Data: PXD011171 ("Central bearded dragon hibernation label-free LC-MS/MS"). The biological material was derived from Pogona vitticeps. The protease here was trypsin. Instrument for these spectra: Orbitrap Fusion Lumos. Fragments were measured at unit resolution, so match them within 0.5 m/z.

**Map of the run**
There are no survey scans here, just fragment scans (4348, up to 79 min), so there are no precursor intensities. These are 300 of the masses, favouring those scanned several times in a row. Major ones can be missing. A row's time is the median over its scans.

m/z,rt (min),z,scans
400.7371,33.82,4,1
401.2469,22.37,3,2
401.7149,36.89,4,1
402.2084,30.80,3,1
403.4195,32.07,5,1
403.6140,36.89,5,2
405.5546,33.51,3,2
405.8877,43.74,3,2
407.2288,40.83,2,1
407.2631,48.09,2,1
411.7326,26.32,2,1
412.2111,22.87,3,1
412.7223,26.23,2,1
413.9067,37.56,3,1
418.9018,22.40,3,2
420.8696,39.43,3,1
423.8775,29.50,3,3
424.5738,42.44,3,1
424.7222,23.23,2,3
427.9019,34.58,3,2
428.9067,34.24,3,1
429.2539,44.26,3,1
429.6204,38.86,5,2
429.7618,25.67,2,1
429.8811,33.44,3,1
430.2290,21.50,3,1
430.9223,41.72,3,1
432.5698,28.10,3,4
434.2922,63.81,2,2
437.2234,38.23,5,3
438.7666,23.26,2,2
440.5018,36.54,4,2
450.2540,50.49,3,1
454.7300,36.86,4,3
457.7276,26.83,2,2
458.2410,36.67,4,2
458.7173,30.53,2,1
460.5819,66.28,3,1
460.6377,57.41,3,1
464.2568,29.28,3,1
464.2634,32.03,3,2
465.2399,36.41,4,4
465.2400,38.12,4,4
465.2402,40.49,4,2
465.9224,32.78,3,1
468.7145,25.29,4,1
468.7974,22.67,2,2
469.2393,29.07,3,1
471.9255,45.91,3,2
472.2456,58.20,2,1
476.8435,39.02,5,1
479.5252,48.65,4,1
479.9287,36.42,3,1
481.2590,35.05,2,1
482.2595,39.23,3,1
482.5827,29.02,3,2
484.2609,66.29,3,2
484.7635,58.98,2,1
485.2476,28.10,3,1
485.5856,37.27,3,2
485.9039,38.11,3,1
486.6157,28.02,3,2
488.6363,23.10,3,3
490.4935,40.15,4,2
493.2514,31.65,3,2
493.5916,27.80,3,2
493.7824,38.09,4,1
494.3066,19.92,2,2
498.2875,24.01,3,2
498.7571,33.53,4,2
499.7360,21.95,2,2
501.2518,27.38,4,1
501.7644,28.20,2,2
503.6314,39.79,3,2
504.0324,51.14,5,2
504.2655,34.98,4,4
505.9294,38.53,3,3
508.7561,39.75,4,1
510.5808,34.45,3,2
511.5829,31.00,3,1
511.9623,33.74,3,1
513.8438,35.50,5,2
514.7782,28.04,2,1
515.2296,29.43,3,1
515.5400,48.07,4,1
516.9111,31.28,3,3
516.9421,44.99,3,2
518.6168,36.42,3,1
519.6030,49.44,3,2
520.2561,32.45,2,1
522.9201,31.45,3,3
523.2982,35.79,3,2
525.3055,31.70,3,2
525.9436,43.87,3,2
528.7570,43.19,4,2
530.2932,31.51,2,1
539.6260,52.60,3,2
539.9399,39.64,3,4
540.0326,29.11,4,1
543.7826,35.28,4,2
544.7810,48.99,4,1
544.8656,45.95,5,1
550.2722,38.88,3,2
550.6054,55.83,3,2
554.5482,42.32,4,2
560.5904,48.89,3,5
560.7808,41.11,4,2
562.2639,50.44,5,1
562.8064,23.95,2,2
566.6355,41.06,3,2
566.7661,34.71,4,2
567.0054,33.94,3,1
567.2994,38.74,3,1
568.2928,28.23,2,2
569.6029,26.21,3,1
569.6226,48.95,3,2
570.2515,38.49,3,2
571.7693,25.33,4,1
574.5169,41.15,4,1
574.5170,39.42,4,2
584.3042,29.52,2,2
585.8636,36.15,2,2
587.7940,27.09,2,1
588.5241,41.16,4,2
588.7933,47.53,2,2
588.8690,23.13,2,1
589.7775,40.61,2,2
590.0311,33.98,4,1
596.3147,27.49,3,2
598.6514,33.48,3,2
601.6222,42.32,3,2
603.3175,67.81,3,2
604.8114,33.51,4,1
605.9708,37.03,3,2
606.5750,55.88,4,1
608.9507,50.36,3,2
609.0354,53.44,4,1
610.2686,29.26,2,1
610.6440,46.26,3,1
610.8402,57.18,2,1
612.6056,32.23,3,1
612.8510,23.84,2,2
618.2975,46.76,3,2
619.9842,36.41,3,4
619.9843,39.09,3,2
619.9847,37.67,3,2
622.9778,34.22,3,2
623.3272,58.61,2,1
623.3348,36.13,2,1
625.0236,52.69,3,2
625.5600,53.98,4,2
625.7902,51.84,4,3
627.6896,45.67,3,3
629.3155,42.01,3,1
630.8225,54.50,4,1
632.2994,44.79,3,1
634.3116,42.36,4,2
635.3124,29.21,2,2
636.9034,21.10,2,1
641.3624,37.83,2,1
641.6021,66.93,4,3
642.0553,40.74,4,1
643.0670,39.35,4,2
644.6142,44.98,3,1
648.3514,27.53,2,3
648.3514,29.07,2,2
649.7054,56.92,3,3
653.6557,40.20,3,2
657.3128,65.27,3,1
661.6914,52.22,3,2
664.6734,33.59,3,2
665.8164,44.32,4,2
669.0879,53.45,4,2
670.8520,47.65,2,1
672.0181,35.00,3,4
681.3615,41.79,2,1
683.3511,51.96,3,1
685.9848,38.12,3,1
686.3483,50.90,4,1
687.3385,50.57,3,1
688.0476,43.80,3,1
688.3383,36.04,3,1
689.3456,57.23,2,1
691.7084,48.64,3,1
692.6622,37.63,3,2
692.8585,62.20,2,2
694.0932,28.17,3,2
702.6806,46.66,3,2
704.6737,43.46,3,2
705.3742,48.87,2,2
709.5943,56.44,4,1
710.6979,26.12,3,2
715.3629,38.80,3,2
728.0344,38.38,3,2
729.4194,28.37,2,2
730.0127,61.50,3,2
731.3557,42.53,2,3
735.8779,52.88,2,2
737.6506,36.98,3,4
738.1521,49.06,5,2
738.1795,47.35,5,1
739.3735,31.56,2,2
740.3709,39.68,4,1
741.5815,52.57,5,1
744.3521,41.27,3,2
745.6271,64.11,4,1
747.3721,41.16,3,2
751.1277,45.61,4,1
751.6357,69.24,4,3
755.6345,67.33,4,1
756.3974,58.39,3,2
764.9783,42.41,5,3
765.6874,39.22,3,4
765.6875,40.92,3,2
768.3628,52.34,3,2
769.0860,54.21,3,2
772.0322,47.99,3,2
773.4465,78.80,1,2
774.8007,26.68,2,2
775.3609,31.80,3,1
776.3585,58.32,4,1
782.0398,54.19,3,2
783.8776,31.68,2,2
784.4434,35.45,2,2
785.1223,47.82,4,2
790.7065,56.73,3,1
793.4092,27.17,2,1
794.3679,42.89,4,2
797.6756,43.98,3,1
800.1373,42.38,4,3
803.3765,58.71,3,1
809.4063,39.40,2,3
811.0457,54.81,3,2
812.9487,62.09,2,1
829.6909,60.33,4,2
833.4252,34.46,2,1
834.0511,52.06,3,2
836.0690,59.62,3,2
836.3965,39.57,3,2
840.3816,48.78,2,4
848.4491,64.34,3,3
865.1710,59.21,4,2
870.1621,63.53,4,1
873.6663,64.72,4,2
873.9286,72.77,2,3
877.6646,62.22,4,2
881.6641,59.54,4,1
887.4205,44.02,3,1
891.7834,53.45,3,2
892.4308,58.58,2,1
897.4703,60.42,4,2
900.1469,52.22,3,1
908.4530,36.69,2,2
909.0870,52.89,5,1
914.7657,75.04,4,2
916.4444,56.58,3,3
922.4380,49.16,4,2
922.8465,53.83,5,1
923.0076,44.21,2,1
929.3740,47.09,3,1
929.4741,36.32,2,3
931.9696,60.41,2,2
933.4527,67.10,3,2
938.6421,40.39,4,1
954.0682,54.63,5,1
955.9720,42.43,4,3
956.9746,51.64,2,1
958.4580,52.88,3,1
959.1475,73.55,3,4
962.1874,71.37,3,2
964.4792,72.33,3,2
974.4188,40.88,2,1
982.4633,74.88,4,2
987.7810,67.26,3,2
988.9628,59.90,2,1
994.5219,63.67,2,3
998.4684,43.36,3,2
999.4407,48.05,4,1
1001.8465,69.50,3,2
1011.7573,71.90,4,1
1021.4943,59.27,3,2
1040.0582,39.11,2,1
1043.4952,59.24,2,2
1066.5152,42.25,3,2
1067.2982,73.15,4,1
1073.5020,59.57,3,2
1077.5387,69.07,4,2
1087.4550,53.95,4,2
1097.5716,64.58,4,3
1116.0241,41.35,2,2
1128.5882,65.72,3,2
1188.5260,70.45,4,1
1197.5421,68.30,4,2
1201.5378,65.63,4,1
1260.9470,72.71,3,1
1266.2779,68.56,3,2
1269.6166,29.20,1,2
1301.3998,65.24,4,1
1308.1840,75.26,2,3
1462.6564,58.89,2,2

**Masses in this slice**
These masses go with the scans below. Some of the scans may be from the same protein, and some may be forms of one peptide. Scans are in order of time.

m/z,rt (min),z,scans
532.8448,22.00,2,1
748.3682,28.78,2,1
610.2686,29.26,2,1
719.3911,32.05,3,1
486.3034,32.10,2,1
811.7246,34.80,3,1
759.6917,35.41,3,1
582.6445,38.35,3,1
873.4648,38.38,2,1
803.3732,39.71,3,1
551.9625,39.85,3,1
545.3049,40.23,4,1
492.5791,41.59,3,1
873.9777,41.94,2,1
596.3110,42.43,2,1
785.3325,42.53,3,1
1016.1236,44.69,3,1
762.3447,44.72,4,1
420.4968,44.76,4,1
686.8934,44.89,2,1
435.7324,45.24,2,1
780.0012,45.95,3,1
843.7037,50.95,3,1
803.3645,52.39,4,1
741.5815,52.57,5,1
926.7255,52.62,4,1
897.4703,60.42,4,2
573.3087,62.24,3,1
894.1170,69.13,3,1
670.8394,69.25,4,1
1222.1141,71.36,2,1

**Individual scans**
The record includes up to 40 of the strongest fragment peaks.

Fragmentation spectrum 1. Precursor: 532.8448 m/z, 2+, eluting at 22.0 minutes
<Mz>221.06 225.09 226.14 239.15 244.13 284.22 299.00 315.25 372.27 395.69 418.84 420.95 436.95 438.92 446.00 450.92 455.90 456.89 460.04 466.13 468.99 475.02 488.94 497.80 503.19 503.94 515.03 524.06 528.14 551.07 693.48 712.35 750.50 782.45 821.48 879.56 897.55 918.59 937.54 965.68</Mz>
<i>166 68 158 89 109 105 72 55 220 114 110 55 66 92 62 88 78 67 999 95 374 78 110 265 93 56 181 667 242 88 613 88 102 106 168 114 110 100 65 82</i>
Peptide: unknown

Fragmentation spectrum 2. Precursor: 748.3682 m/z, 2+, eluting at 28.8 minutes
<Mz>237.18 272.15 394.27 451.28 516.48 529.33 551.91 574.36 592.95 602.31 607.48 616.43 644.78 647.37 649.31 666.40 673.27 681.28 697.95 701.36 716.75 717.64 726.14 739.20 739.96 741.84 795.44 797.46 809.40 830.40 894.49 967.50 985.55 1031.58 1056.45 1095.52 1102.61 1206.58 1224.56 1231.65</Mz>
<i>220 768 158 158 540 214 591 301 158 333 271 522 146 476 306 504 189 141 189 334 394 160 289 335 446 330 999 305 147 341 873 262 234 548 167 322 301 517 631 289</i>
Peptide: TYEAHVEHKEPR
Confidence: firm, 99%
Alternatives: none found
Peak assignments:
a2+	237.18
y2+	272.15
b3+	394.27
y8++	516.48
y4+	529.33
y9++	551.91
b5+	602.31
y10-H2O++	607.48
y10++	616.43
y5+	666.40
a6+	673.27
y11++	697.95
b6+	701.36
prec-H2O++	739.20
y6+	795.44
b7+	830.40
y7+	894.49
b8+	967.50
y8+	1031.58
b9+	1095.52
y9+	1102.61
b10-H2O+	1206.58
b10+	1224.56
y10+	1231.65

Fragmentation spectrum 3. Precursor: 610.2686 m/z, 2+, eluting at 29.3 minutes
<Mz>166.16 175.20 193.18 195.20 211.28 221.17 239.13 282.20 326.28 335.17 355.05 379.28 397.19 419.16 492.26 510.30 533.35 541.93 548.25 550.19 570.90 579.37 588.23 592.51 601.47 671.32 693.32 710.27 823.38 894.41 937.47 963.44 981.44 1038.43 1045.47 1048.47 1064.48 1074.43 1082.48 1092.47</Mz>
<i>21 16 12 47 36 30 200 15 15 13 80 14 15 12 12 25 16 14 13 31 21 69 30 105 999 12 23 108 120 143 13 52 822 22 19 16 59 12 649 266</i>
Peptide: HTSALC(+57.02)NTC(+57.02)R
Confidence: firm, 99%
Alternatives: none found
Peak assignments:
a2+	211.28
b2-H2O+	221.17
b2+	239.13
y2+	335.17
b4+	397.19
b5-H2O+	492.26
b5+	510.30
y4+	550.19
prec-H2O++	601.47
y5-NH3+	693.32
y5+	710.27
y6+	823.38
y7+	894.41
y8-H2O+	963.44
y8+	981.44
b9+	1045.47
y9-H2O+	1064.48
y9+	1082.48

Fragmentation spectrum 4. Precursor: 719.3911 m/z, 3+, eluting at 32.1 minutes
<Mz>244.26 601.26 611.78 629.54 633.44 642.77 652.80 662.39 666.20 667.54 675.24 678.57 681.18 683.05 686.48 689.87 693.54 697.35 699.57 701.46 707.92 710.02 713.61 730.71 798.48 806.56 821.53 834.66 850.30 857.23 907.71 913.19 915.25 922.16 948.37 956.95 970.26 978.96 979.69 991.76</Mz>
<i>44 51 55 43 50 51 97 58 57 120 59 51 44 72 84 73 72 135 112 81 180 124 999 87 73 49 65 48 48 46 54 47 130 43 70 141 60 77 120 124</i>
Peptide: AQGAPIRSPTKNHTPSPTAPK
Confidence: good, 90%
Alternatives: none found
Peak assignments:
y2+	244.26
y7+	697.35
prec-H2O+++	713.61
b14++	730.71
y8+	798.48
y17++	915.25
b19++	956.95

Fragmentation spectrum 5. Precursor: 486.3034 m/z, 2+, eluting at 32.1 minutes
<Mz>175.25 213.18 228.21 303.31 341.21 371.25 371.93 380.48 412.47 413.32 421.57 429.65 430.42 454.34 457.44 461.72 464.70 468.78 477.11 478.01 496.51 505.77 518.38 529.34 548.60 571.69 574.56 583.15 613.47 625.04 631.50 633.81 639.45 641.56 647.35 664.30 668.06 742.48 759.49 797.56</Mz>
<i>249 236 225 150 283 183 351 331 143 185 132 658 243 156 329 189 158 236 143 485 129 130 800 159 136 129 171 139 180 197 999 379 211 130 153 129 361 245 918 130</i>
Peptide: (+42.01)-AVQISKKR
Confidence: firm, 99%
Alternatives: none found
Peak assignments:
y1+	175.25
b2+	213.18
y2+	303.31
b3+	341.21
y6++	380.48
y3-H2O+	413.32
b4+	454.34
y4+	518.38
y5-H2O+	613.47
y5+	631.50
y6-NH3+	742.48
y6+	759.49
b7+	797.56

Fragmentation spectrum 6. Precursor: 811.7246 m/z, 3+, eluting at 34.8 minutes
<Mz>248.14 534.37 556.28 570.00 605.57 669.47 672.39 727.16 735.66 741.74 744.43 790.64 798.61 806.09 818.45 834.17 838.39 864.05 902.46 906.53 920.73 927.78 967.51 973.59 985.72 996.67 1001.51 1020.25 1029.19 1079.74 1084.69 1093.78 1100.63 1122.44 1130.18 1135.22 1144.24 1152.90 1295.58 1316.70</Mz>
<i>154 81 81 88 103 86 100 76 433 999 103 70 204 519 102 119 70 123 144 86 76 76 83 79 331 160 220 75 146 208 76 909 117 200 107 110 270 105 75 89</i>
Peptide: RRVQEAAQGAAAQEEASSESETK
Confidence: firm, 99%
Alternatives: none found
Peak assignments:
y2+	248.14
b10++	534.37
b11++	570.00
b12++	605.57
b5+ or b13++	669.47
b15++	798.61
prec-H2O+++	806.09
b16++	834.17
y8+	838.39
b18++	920.73
y9+	967.51
b19++	985.72
b9+	996.67
b20-H2O++	1020.25
b20++	1029.19
b21-H2O++	1084.69
b21++	1093.78
y22-H2O++	1130.18
b22-H2O++	1135.22
b22++	1144.24
y12+	1295.58

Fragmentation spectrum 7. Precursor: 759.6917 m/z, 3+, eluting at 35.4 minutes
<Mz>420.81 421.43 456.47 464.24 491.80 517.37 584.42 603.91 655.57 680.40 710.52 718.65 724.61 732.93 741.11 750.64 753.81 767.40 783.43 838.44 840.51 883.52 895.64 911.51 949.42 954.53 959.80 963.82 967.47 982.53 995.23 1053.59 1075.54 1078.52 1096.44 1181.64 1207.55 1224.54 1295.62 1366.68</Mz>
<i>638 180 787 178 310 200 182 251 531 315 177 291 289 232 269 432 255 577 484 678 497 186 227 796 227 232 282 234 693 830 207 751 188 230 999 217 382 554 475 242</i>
Against scan 6, this peptide measures about 156.10 Da lighter. Recurring here: that scan's y8+, y9+ and y12+. Moved by the same mass, divided by the ion's charge: that scan's b9+ to 840.51 (b8+ here), b10++ to 456.47 (b9++ here), b11++ to 491.80 (b10++ here).
Peptide: RVQEAAQGAAAQEEASSESETK
Confidence: firm, 99%
Alternatives: none found
Peak assignments:
b8++	420.81
b9++	456.47
y4+	464.24
b10++	491.80
b5+	584.42
y11-H2O++	603.91
y6+	680.40
y14-H2O++	710.52
prec-H2O+++	753.81
y7+	767.40
b7+	783.43
y8+	838.44
b8+	840.51
b9+	911.51
y9-H2O+	949.42
a10+	954.53
y9+	967.47
b10+	982.53
b11+	1053.59
y10-H2O+	1078.52
y10+	1096.44
b12+	1181.64
y11+	1224.54
y12+	1295.62
y13+	1366.68

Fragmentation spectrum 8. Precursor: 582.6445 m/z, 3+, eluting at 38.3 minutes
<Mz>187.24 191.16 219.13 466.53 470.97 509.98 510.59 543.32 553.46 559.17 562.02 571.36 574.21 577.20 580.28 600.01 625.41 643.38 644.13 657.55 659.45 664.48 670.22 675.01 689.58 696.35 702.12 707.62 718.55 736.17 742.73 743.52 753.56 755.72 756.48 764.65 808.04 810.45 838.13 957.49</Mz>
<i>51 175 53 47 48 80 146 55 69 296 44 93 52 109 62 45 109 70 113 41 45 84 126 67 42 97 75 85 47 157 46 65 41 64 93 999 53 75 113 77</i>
Peptide: AFGGQSLKFGKGGQAHR
Confidence: firm, 99%
Alternatives: none found
Peak assignments:
a2+	191.16
b2+	219.13
y10++	543.32
y16+++	559.17
y11++	600.01
y6+	625.41
y13++	707.62
y14++	736.17
y7+	753.56
y15++	764.65
y8+	810.45
y16++	838.13
y9+	957.49

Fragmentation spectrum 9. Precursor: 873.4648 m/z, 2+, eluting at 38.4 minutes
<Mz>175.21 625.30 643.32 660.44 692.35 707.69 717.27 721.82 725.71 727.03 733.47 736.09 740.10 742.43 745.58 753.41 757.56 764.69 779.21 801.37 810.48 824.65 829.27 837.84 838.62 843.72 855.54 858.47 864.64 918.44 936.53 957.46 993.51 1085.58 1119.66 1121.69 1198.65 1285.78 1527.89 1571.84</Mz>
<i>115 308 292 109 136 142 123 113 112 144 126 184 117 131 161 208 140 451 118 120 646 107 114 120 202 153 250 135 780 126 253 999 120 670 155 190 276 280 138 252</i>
The same neutral mass as scan 8, at another charge and at about the same time. Recurring here: scan 8's y6+, y7+, y8+, y9+, y13++, y14++, y15++ and y16++.
Peptide: AFGGQSLKFGKGGQAHR
Confidence: firm, 99%
Alternatives: none found
Peak assignments:
y1+	175.21
y6+	625.30
b7-H2O+	643.32
y13++	707.69
y14-H2O++	727.03
y14++	736.09
y7+	753.41
y15++	764.69
y8+	810.48
y16++	837.84
prec-H2O++	864.64
b9-H2O+	918.44
b9+	936.53
y9+	957.46
b10+	993.51
y10+	1085.58
b11+	1121.69
y11+	1198.65
y12+	1285.78
y15+	1527.89
b16+	1571.84

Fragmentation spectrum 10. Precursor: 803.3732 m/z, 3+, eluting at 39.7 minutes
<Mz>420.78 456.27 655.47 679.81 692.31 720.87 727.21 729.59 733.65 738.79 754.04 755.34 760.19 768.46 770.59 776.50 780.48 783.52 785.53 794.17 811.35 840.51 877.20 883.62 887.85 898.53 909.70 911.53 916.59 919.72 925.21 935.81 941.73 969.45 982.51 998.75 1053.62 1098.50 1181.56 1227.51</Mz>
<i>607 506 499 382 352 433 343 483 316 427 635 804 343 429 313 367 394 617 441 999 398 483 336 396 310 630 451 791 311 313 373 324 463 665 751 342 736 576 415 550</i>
Compared with scan 7, this peptide measures about 131.04 Da heavier. Recurring here: that scan's b7+, b8+, b8++, b9+, b9++, b10+, b11+ and b12+. Moved by the same mass: scan 7's y6+ to 811.35 (y7+ here), y8+ to 969.45 (y9+ here), y9+ to 1098.50 (y10+ here), y10+ to 1227.51 (y11+ here).
Peptide: RVQEAAQGAAAQEEASSESETKM
Confidence: firm, 99%
Alternatives: none found
Peak assignments:
b8++	420.78
b9++	456.27
b6+	655.47
b7+	783.52
y7+	811.35
b8+	840.51
b9+	911.53
y9+	969.45
b10+	982.51
b11+	1053.62
y10+	1098.50
b12+	1181.56
y11+	1227.51

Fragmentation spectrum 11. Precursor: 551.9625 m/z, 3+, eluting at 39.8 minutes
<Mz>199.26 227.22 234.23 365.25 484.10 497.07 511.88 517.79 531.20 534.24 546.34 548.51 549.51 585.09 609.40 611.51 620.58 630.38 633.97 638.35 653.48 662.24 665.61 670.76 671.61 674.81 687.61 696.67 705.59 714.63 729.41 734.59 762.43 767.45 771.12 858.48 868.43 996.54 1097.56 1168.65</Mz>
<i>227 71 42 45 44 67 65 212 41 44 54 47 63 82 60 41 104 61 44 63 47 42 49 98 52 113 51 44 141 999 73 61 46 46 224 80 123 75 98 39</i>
Peptide: IISTAATKTESSVMSK
Confidence: firm, 99%
Alternatives: none found
Peak assignments:
a2+	199.26
b2+	227.22
y2+	234.23
y3+	365.25
y5-NH3+	534.24
y10++	549.51
y11++	585.09
y12-H2O++	611.51
y12++	620.58
a7+	630.38
y6+	638.35
y13++	670.76
y14-H2O++	705.59
y14++	714.63
y7+	767.45
y15++	771.12
y8+	868.43
y9+	996.54
y10+	1097.56
y11+	1168.65

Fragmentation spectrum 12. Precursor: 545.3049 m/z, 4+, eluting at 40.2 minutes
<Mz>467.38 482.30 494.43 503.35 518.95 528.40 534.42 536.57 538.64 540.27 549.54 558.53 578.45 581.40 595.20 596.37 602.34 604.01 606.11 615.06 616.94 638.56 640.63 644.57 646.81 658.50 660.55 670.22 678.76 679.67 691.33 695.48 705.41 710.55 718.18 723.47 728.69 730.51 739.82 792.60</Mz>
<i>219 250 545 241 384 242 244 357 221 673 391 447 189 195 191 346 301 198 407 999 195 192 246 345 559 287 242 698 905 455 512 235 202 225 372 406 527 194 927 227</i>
Peptide: QLPQQQVQLQEAQVRKEK
Confidence: good, 90%
Alternatives: none found
Peak assignments:
b4+	467.38
y9++	558.53
b5+	595.20
b10++	596.37
y10++	615.06
b6-H2O+	705.41
b6+	723.47
y12++	728.69
y13++	792.60

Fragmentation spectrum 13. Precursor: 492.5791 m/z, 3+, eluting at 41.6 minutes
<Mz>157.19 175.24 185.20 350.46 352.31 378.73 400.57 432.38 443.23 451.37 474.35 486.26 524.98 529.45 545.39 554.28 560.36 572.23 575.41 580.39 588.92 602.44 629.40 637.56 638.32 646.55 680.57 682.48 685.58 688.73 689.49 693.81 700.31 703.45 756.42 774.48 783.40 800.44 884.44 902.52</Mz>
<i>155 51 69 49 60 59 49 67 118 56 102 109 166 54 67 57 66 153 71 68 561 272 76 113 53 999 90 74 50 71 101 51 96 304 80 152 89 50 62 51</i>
Peptide: ALDGAFTPENRER
Confidence: firm, 99%
Alternatives: none found
Peak assignments:
a2+ or y1-H2O+	157.19
y1+	175.24
b2+	185.20
y8+++	350.46
y5++	352.31
y7++	451.37
y8++	524.98
y9++	560.36
b6+	575.41
y10++	588.92
y11-H2O++	637.56
y11++	646.55
y5+	703.45
y6-NH3+	783.40
y6+	800.44
b9+	902.52

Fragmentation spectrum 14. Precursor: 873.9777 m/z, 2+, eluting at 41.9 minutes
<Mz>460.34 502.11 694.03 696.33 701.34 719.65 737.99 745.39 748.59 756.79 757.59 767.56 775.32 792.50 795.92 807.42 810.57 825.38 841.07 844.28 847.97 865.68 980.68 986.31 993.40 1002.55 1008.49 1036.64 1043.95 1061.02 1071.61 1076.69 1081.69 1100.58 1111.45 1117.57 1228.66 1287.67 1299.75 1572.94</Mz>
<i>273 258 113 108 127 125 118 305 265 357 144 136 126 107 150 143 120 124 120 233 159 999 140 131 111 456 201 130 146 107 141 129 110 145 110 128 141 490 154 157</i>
Peptide: YAPVAKDLASRDVVSR
Confidence: firm, 99%
Alternatives: none found
Peak assignments:
y4+	460.34
y9++ or b5+	502.11
b13++	694.03
b7+	745.39
y14++	756.79
y15++	792.50
y9+	1002.55
y10-NH3+	1100.58
y10+	1117.57
y11-NH3+	1228.66
b12+	1287.67
y12-NH3+	1299.75
b15+	1572.94

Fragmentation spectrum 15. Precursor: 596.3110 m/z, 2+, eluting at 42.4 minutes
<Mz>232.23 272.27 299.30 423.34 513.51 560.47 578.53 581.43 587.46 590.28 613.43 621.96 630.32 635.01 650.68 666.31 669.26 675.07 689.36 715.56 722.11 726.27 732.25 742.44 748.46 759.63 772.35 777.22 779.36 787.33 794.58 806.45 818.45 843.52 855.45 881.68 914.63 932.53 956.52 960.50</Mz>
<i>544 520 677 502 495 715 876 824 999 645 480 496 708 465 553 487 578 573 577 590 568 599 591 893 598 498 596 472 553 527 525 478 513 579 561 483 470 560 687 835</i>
Peptide: SMTIEIREGR
Confidence: tentative, 55%
Alternatives: none found
Peak assignments:
y2+	232.23
prec-H2O++	587.46
y5+	630.32
y6+	759.63
b8+	960.50

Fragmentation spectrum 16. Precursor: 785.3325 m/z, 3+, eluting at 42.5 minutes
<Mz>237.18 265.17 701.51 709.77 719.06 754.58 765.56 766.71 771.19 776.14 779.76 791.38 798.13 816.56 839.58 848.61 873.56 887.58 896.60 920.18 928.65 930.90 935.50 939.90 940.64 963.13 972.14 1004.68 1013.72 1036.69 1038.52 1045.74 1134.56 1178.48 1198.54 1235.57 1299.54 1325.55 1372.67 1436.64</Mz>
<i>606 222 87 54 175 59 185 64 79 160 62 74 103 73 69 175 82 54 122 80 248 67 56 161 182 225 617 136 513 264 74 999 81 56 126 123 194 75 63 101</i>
Peptide: TYFSC(+57.02)TSAHTC(+57.02)TGDGTAM(+15.99)ITR
Confidence: firm, 99%
Alternatives: none found
Peak assignments:
a2+	237.18
b2+	265.17
y13++	719.06
y14++	754.58
y7+	765.56
y7+ M+1	766.71
y15++	798.13
y16-H2O++	839.58
y16++	848.61
y17++	928.65
y18-H2O++	963.13
y18++	972.14
y19-H2O++	1036.69
y10+	1038.52
y19++	1045.74
y11+	1198.54
y12+	1299.54
y13+	1436.64

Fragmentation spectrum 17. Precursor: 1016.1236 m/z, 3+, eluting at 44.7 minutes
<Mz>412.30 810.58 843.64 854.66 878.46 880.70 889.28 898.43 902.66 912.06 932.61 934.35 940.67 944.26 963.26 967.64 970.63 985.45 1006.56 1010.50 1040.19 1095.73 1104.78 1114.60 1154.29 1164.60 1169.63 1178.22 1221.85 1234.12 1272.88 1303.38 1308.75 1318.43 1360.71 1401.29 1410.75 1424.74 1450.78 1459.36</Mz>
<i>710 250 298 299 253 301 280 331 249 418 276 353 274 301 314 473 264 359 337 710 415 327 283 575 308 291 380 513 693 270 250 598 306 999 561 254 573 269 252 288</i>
Peptide: KVVDYSQFQESDDADEEYGRDSAPPAK
Confidence: good, 90%
Alternatives: none found
Peak assignments:
y4+	412.30
y9+	898.43
y17++	912.06
y25+++	940.67
prec-H2O+++	1010.50
b9+	1095.73
y21++	1178.22
y22++	1221.85
y23++	1303.38
b23++	1318.43
y24++	1360.71
y25-H2O++	1401.29
b26++ or y26-H2O++	1450.78

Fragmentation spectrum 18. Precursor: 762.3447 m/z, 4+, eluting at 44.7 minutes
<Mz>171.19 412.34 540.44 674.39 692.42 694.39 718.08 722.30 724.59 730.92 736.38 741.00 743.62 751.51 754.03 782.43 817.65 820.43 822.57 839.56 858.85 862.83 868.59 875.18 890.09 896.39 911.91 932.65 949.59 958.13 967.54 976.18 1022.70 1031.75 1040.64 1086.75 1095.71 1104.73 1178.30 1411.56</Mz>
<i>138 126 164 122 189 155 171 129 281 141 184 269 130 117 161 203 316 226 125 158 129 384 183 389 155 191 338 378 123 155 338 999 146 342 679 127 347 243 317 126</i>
The same neutral mass as scan 17, in a different charge state and at about the same time. Shared peaks include scan 17's b9+, y4+, y17++ and y21++.
Peptide: KVVDYSQFQESDDADEEYGRDSAPPAK
Confidence: fair, 65%
Alternatives: VVDYSQFQESDDADEEYGRDSAPPAKK (speculative, 25%)
Peak assignments (best match):
y4+	412.34
b6-H2O+	674.39
b6+	692.42
y19+++	694.39
y13++	718.08
b7+	820.43
y16++	868.59
y17++	911.91
b8-H2O+	949.59
b8+	967.54
y18++	976.18
y19++	1040.64
b9+	1095.71
y21++	1178.30

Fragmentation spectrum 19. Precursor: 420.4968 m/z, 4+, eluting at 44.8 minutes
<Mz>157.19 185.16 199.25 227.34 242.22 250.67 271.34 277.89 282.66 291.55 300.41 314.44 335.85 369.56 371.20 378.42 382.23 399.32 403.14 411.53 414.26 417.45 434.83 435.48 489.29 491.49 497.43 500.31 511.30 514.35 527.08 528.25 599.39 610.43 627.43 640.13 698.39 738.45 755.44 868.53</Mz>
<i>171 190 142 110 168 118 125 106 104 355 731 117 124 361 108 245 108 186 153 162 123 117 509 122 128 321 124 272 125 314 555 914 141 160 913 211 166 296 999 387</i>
Peptide: GGRQEVALIQLNRPK
Confidence: firm, 99%
Alternatives: none found
Peak assignments:
b6++ or y5++	314.44
a4+	371.20
y6++	378.42
b4-NH3+ or y3-H2O+	382.23
b4+	399.32
y7++	434.83
y8++	491.49
a5+	500.31
b5-NH3+	511.30
y4+	514.35
y9++ or b10++	527.08
b5+	528.25
a6+	599.39
y5-NH3+	610.43
y5+	627.43
b7+	698.39
y6-NH3+	738.45
y6+	755.44
y7+	868.53

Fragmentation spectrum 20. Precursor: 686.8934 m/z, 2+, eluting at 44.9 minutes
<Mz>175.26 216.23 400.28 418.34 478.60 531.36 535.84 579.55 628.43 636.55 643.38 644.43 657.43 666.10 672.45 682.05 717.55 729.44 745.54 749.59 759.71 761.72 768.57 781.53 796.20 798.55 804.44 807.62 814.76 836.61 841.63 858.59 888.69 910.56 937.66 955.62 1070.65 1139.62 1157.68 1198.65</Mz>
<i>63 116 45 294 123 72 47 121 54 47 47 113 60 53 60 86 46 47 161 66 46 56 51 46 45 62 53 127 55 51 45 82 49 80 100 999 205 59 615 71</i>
Peptide: SKSDPITLLKDR
Confidence: firm, 99%
Alternatives: none found
Peak assignments:
y1+	175.26
b2+	216.23
y3+ or b4+	418.34
y8++ or b9++	478.60
y4+	531.36
y9++	535.84
y10++	579.55
b6+	628.43
y11++	643.38
y5+	644.43
b7+	729.44
y6+	745.54
y7-NH3+	841.63
y7+	858.59
y8-H2O+ or b9-H2O+	937.66
y8+	955.62
y9+	1070.65
y10-H2O+	1139.62
y10+	1157.68
b11+	1198.65

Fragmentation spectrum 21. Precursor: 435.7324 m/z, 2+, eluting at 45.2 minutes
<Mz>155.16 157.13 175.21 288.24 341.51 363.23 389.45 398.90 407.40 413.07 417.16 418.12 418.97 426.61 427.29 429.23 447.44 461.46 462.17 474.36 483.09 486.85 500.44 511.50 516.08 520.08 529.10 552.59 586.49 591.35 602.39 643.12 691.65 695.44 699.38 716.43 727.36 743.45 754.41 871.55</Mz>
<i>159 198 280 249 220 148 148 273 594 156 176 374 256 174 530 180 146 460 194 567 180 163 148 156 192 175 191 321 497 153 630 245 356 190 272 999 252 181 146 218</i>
Peptide: GPNQWIR
Confidence: firm, 99%
Alternatives: none found
Peak assignments:
b2+	155.16
y1-H2O+	157.13
y1+	175.21
y2+	288.24
y6++	407.40
y3+	474.36
y4+	602.39
y5-NH3+	699.38
y5+	716.43

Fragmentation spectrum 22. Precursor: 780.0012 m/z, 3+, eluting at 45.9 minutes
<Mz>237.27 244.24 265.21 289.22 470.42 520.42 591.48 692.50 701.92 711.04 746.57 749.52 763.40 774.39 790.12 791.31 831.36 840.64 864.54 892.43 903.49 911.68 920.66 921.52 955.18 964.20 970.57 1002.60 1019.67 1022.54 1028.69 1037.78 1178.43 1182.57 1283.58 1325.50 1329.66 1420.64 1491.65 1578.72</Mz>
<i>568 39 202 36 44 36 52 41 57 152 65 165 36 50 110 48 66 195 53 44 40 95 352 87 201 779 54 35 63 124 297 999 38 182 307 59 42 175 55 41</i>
Compared with scan 16, this peptide measures about 15.99 Da lighter. Shared peaks include that scan's b2+. Moved by the same mass: that scan's y7+ to 749.52, y10+ to 1022.54, y11+ to 1182.57, y12+ to 1283.58, y13+ to 1420.64.
Peptide: TYFSC(+57.02)TSAHTC(+57.02)TGDGTAMITR
Confidence: firm, 99%
Alternatives: none found
Peak assignments:
a2+	237.27
b2+	265.21
y4+	520.42
y5+	591.48
y6+	692.50
y13-H2O++	701.92
y13++	711.04
y7+	749.52
prec-H2O+++	774.39
y15++	790.12
y16-H2O++	831.36
y16++	840.64
y8+	864.54
y9-H2O+	903.49
y17-H2O++	911.68
y17++	920.66
y9+	921.52
y18-H2O++	955.18
y18++	964.20
y10+	1022.54
y19-H2O++	1028.69
y19++	1037.78
y11+	1182.57
y12+	1283.58
y13+	1420.64
y14+	1491.65
y15+	1578.72

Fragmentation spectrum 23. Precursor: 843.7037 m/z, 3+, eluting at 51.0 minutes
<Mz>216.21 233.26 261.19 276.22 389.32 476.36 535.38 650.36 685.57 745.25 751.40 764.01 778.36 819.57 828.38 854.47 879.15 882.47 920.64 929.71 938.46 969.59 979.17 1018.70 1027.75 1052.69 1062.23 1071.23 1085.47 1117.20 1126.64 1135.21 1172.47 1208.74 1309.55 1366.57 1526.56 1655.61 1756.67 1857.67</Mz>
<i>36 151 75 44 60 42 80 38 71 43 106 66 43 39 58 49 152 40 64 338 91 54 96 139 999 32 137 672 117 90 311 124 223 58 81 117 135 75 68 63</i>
Peptide: LFQSPVTTEC(+57.02)GHSFC(+57.02)QDC(+57.02)LSR
Confidence: firm, 99%
Alternatives: none found
Peak assignments:
a2+	233.26
b2+	261.19
b3+	389.32
b4+	476.36
y4+	535.38
y5+	650.36
y17+++	685.57
y19-NH3+++ or y19-H2O+++	751.40
y12++	764.01
y6+	778.36
y13-H2O++	819.57
y13++	828.38
y14++	879.15
y15++	929.71
y7+	938.46
y16++	979.17
y17-H2O++	1018.70
y17++	1027.75
y18-H2O++	1062.23
y18++	1071.23
y8+	1085.47
y19++	1135.21
y9+	1172.47
y20++	1208.74
y10+	1309.55
y11+	1366.57
y12+	1526.56
y13+	1655.61
y14+	1756.67
y15+	1857.67

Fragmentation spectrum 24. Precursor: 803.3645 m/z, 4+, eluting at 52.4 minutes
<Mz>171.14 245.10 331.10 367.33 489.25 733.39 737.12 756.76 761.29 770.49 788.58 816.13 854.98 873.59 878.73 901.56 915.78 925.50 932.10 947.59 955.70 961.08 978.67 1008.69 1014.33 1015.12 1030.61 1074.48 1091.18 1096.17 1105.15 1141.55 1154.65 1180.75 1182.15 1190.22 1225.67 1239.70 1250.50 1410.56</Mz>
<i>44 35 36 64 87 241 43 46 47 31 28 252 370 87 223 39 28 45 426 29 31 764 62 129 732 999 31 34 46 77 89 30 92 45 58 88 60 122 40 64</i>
Peptide: AVC(+57.02)SC(+57.02)APGYRLDDDQRGC(+57.02)VPTVPFPC(+57.02)GR
Confidence: good, 90%
Alternatives: none found
Peak assignments:
b2+	171.14
y4++	245.10
b3+	331.10
y6++	367.33
y4+	489.25
y6+	733.39
y14++	816.13
b15++ or y22+++	854.98
y15++	873.59
y23+++	878.73
y24+++	932.10
y25+++	961.08
y26+++	1014.33
y9+	1030.61
b19++	1091.18
b21++	1190.22
b22++	1239.70

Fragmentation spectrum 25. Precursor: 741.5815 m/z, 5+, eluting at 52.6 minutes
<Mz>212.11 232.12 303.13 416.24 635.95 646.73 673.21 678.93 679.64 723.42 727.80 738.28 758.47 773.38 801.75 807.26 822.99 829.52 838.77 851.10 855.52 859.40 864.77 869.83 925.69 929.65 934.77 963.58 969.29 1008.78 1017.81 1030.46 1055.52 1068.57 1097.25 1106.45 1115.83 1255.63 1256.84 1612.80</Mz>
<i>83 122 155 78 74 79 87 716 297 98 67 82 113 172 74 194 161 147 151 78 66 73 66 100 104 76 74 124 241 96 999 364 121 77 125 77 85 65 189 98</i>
Peptide: AC(+57.02)ALSIAESC(+57.02)KPGEPVPPVKPNAGEESVANLDKLR
Confidence: good, 90%
Alternatives: none found
Peak assignments:
b2+	232.12
b3+	303.13
y18+++	646.73
y19+++	678.93
y6+	758.47
y15++	807.26
y7+	829.52
y24+++	838.77
y26+++	934.77
y27+++	963.58
y18++	969.29
y19-H2O++	1008.78
y19++	1017.81
y29+++	1030.46
y31+++ or b32+++	1097.25
y21++	1115.83
y11-H2O+	1255.63
y15+	1612.80

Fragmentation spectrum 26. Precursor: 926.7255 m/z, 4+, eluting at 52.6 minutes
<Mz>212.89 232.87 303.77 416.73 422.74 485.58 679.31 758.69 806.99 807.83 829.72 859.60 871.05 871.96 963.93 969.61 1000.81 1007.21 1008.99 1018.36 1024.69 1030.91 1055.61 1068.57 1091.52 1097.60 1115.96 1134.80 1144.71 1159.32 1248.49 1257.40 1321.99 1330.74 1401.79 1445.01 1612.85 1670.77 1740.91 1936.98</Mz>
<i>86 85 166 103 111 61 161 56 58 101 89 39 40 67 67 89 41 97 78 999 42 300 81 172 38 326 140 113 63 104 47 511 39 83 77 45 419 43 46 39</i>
Same neutral mass as scan 25, at another charge and at about the same time. Recurring here: scan 25's y7+, y15+, y15++, y21++ and y27+++.
Peptide: AC(+57.02)ALSIAESC(+57.02)KPGEPVPPVKPNAGEESVANLDKLR
Confidence: good, 90%
Alternatives: none found
Peak assignments:
y15++	806.99
y7+	829.72
y16++	871.05
y27+++	963.93
y21++	1115.96
y32+++	1134.80
y10+	1144.71
y24++	1257.40
y12+	1330.74
y13+	1401.79
y27++	1445.01
y15+	1612.85
b16+	1670.77
y16+	1740.91
y18+	1936.98

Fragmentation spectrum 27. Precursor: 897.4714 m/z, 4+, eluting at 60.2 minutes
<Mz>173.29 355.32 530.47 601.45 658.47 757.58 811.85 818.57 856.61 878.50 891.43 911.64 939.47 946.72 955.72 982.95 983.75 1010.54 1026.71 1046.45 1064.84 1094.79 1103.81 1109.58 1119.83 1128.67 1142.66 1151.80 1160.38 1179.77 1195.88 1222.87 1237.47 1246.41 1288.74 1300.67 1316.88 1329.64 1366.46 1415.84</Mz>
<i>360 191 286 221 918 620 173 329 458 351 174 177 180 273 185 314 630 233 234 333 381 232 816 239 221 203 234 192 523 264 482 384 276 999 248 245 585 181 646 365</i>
Peptide: KNVSAKISDSISTQYPVVDHEFDAVVVGAGGAGLR
Confidence: good, 90%
Alternatives: none found
Peak assignments:
y3++	173.29
y6+	530.47
y7+	601.45
y8+	658.47
y9+	757.58
y10+	856.61
b24+++	878.50
y11+	955.72
y20++	982.95
y12+	1026.71
y21++	1064.84
y22-H2O++	1119.83
y22++	1128.67
y24++	1222.87
y14+	1288.74
b24++	1316.88
b25++	1366.46
b26++	1415.84

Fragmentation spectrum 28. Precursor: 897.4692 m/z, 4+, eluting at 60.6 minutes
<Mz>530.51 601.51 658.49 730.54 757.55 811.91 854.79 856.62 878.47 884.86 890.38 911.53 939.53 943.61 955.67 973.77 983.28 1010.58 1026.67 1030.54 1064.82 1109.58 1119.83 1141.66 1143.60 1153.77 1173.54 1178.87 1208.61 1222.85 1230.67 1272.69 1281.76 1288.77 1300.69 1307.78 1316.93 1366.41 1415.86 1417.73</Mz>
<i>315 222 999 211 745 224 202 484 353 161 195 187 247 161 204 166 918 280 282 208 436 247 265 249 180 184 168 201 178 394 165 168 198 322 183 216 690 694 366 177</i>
The same precursor as scan 27 and at about the same time. Recurring here: scan 27's y9+, y10+, y11+, y12+, y14+, y20++, y21++ and y24++.
Peptide: KNVSAKISDSISTQYPVVDHEFDAVVVGAGGAGLR
Confidence: firm, 99%
Alternatives: none found
Peak assignments:
y6+	530.51
y7+	601.51
y8+	658.49
b14++	730.54
y9+	757.55
b23+++	854.79
y10+	856.62
b24+++	878.47
y18++	884.86
b25+++	911.53
b9+	943.61
y11+	955.67
y20++	983.28
y12+	1026.67
y21++	1064.82
y22-H2O++	1119.83
y13+	1141.66
b11+	1143.60
y34+++	1153.77
y24++	1222.85
b12+	1230.67
y14+	1288.77
b24-H2O++	1307.78
b24++	1316.93
b25++	1366.41
b26++	1415.86
y15+	1417.73

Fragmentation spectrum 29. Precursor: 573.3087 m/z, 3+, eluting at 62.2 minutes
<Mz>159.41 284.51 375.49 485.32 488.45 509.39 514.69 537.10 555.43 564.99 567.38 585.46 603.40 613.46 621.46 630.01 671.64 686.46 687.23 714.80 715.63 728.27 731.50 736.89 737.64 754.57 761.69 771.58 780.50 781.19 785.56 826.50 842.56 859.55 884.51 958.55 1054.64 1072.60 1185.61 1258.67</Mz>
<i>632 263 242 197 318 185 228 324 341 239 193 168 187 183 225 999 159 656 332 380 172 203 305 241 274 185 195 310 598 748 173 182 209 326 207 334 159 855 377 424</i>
Peptide: SASTLWNVQKDLKDL
Confidence: firm, 99%
Alternatives: none found
Peak assignments:
y3+	375.49
b9-H2O++	485.32
y4+	488.45
y9++	537.10
prec-H2O+++	567.38
y5-H2O+	585.46
y5+	603.40
y10++	630.01
y11++	686.46
y6+	731.50
y12++ or b13++	736.89
y13++	780.50
y7-NH3+ or b8-NH3+	842.56
y7+ or b8+	859.55
y8+	958.55
y9-H2O+	1054.64
y9+	1072.60
y10+	1258.67

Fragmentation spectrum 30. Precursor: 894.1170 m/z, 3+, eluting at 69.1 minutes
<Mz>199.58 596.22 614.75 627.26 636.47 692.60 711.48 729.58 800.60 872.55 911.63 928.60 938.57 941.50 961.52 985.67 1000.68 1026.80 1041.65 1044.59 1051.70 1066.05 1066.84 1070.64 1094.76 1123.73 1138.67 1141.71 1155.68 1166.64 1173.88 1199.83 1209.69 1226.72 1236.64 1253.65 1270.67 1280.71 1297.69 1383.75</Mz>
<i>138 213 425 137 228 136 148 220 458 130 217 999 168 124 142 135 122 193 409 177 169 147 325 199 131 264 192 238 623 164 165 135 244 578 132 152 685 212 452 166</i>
Peptide: LLNNGDKWEAEIAANIQADYLYR
Confidence: firm, 99%
Alternatives: none found
Peak assignments:
b12++	692.60
y5-H2O+	711.48
y5+	729.58
y6+	800.60
y7-NH3+	911.63
y7+	928.60
b8+	941.50
y8+	1041.65
b9+	1070.64
b10-H2O+	1123.73
y9-NH3+	1138.67
b10+	1141.71
y9+	1155.68
y10-NH3+	1209.69
y10+	1226.72
b22++ or b11-NH3+	1253.65
b11+	1270.67
y11-NH3+	1280.71
y11+	1297.69
b12+	1383.75

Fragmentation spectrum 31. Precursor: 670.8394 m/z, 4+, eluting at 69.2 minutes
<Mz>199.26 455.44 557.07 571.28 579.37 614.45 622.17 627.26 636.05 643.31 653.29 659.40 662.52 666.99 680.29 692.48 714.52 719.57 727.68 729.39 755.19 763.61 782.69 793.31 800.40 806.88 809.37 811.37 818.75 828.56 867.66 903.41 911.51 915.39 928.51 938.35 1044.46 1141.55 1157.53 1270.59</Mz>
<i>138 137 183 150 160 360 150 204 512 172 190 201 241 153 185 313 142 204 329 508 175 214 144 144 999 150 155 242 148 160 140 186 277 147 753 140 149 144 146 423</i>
Same neutral mass as scan 30, at another charge and at about the same time. Recurring here: that scan's b10+, b11+, b12++, y5+, y6+ and y7+.
Peptide: LLNNGDKWEAEIAANIQADYLYR
Confidence: firm, 99%
Alternatives: none found
Peak assignments:
a2+	199.26
b4+	455.44
b10++	571.28
y4+	614.45
b6+	627.26
b11++	636.05
b12++	692.48
b13++	727.68
y5+	729.39
b7+ or b14-NH3++	755.19
b14++	763.61
y6+	800.40
b15-H2O++	811.37
y21+++	818.75
y7-NH3+	911.51
y7+	928.51
b10+	1141.55
b11+	1270.59

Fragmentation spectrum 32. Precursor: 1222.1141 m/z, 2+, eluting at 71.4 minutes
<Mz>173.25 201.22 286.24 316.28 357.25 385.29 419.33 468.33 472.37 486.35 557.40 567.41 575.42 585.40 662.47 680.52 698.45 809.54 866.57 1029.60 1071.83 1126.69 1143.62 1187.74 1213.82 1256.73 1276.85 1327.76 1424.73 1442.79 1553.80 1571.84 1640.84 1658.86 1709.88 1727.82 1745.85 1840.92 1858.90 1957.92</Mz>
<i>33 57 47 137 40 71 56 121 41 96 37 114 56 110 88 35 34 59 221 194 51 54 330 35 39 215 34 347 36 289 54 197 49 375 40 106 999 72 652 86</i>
Peptide: TVDIGVISSEDALNYGFSGVMLR
Confidence: firm, 99%
Alternatives: none found
Peak assignments:
a2+	173.25
b2+	201.22
b3+	316.28
y3+	419.33
b5-H2O+	468.33
b5+	486.35
b6-H2O+	567.41
y5+	575.42
b6+	585.40
y6+	662.47
b7-H2O+	680.52
b7+	698.45
y7+	809.54
y8+	866.57
y9+	1029.60
y10-NH3+	1126.69
y10+	1143.62
b12+	1187.74
y11+	1256.73
y12+	1327.76
y13-H2O+	1424.73
y13+	1442.79
y14-H2O+	1553.80
y14+	1571.84
y15-H2O+	1640.84
y15+	1658.86
y16-H2O+	1727.82
y16+	1745.85
y17-H2O+	1840.92
y17+	1858.90
y18+	1957.92

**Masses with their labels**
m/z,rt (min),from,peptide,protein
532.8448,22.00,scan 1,unknown,-
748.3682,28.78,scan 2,TYEAHVEHKEPR,TRIM72
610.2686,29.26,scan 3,HTSALC(+57.02)NTC(+57.02)R,TLN1
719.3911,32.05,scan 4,AQGAPIRSPTKNHTPSPTAPK,CAP2
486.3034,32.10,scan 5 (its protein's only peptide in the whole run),(+42.01)-AVQISKKR,RPS3 (rests on one peptide)
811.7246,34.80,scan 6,RRVQEAAQGAAAQEEASSESETK,MRPS16
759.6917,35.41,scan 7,RVQEAAQGAAAQEEASSESETK,MRPS16
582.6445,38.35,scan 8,AFGGQSLKFGKGGQAHR,SDHA
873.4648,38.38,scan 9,AFGGQSLKFGKGGQAHR,SDHA
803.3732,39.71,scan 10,RVQEAAQGAAAQEEASSESETKM,MRPS16
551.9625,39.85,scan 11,IISTAATKTESSVMSK,VAPB
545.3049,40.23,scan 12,QLPQQQVQLQEAQVRKEK,TRIM72
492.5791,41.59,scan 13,ALDGAFTPENRER,TLN1
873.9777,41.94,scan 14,YAPVAKDLASRDVVSR,SDHA
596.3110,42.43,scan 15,SMTIEIREGR (uncertain),"SDHA, if the peptide is right"
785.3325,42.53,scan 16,TYFSC(+57.02)TSAHTC(+57.02)TGDGTAM(+15.99)ITR,SDHA
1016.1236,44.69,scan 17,KVVDYSQFQESDDADEEYGRDSAPPAK,NUCKS1
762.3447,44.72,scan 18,KVVDYSQFQESDDADEEYGRDSAPPAK (uncertain),"NUCKS1, if the peptide is right"
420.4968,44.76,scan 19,GGRQEVALIQLNRPK,ECHS1
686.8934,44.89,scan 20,SKSDPITLLKDR,PDHA1
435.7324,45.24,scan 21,GPNQWIR,PDHA1
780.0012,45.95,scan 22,TYFSC(+57.02)TSAHTC(+57.02)TGDGTAMITR,SDHA
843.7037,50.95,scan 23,LFQSPVTTEC(+57.02)GHSFC(+57.02)QDC(+57.02)LSR,TRIM72
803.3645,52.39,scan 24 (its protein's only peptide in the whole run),AVC(+57.02)SC(+57.02)APGYRLDDDQRGC(+57.02)VPTVPFPC(+57.02)GR,Coagulation factor IX (A0A6J0UI04) (rests on one peptide)
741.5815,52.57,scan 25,AC(+57.02)ALSIAESC(+57.02)KPGEPVPPVKPNAGEESVANLDKLR,SDHA
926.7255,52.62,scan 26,AC(+57.02)ALSIAESC(+57.02)KPGEPVPPVKPNAGEESVANLDKLR,SDHA
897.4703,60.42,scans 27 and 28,KNVSAKISDSISTQYPVVDHEFDAVVVGAGGAGLR,SDHA
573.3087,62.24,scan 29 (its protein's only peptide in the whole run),SASTLWNVQKDLKDL,LDHB (rests on one peptide)
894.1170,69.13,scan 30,LLNNGDKWEAEIAANIQADYLYR,NDUFS8
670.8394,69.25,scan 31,LLNNGDKWEAEIAANIQADYLYR,NDUFS8
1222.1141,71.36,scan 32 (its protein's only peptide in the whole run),TVDIGVISSEDALNYGFSGVMLR,NDUFS2 (rests on one peptide)

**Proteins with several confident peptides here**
- Scans 2, 12 and 23: 3 peptides of Tripartite motif-containing protein 72 (TRIM72, A0A6J0UQD9). These scans cover residues 24-44, 135-152 and 393-404 of its 478 residues.
- Scans 3 and 13: 2 peptides of Talin-1 isoform X1 (TLN1, A0ABM5FV19). These scans cover residues 1517-1526 and 1561-1573 of its 2559 residues.
- Scans 6, 7 and 10: 3 peptides of Small ribosomal subunit protein bS16m (MRPS16, A0A6J0UUQ6). These scans cover residues 113-136 of its 136 residues.
- Scans 8, 9, 14, 16, 22, 25, 26, 27 and 28: 5 peptides of Succinate dehydrogenase [ubiquinone] flavoprotein subunit, mitochondrial (SDHA, A0A6J0VEE9). These scans cover residues 38-72, 169-185, 259-279, 327-342 and 463-497 of its 661 residues. Scan 15 may belong here too.
- Scans 20 and 21: 2 peptides of Pyruvate dehydrogenase E1 component subunit alpha (PDHA1, A0A6J0TCX5). These scans cover residues 322-333 and 389-395 of its 400 residues.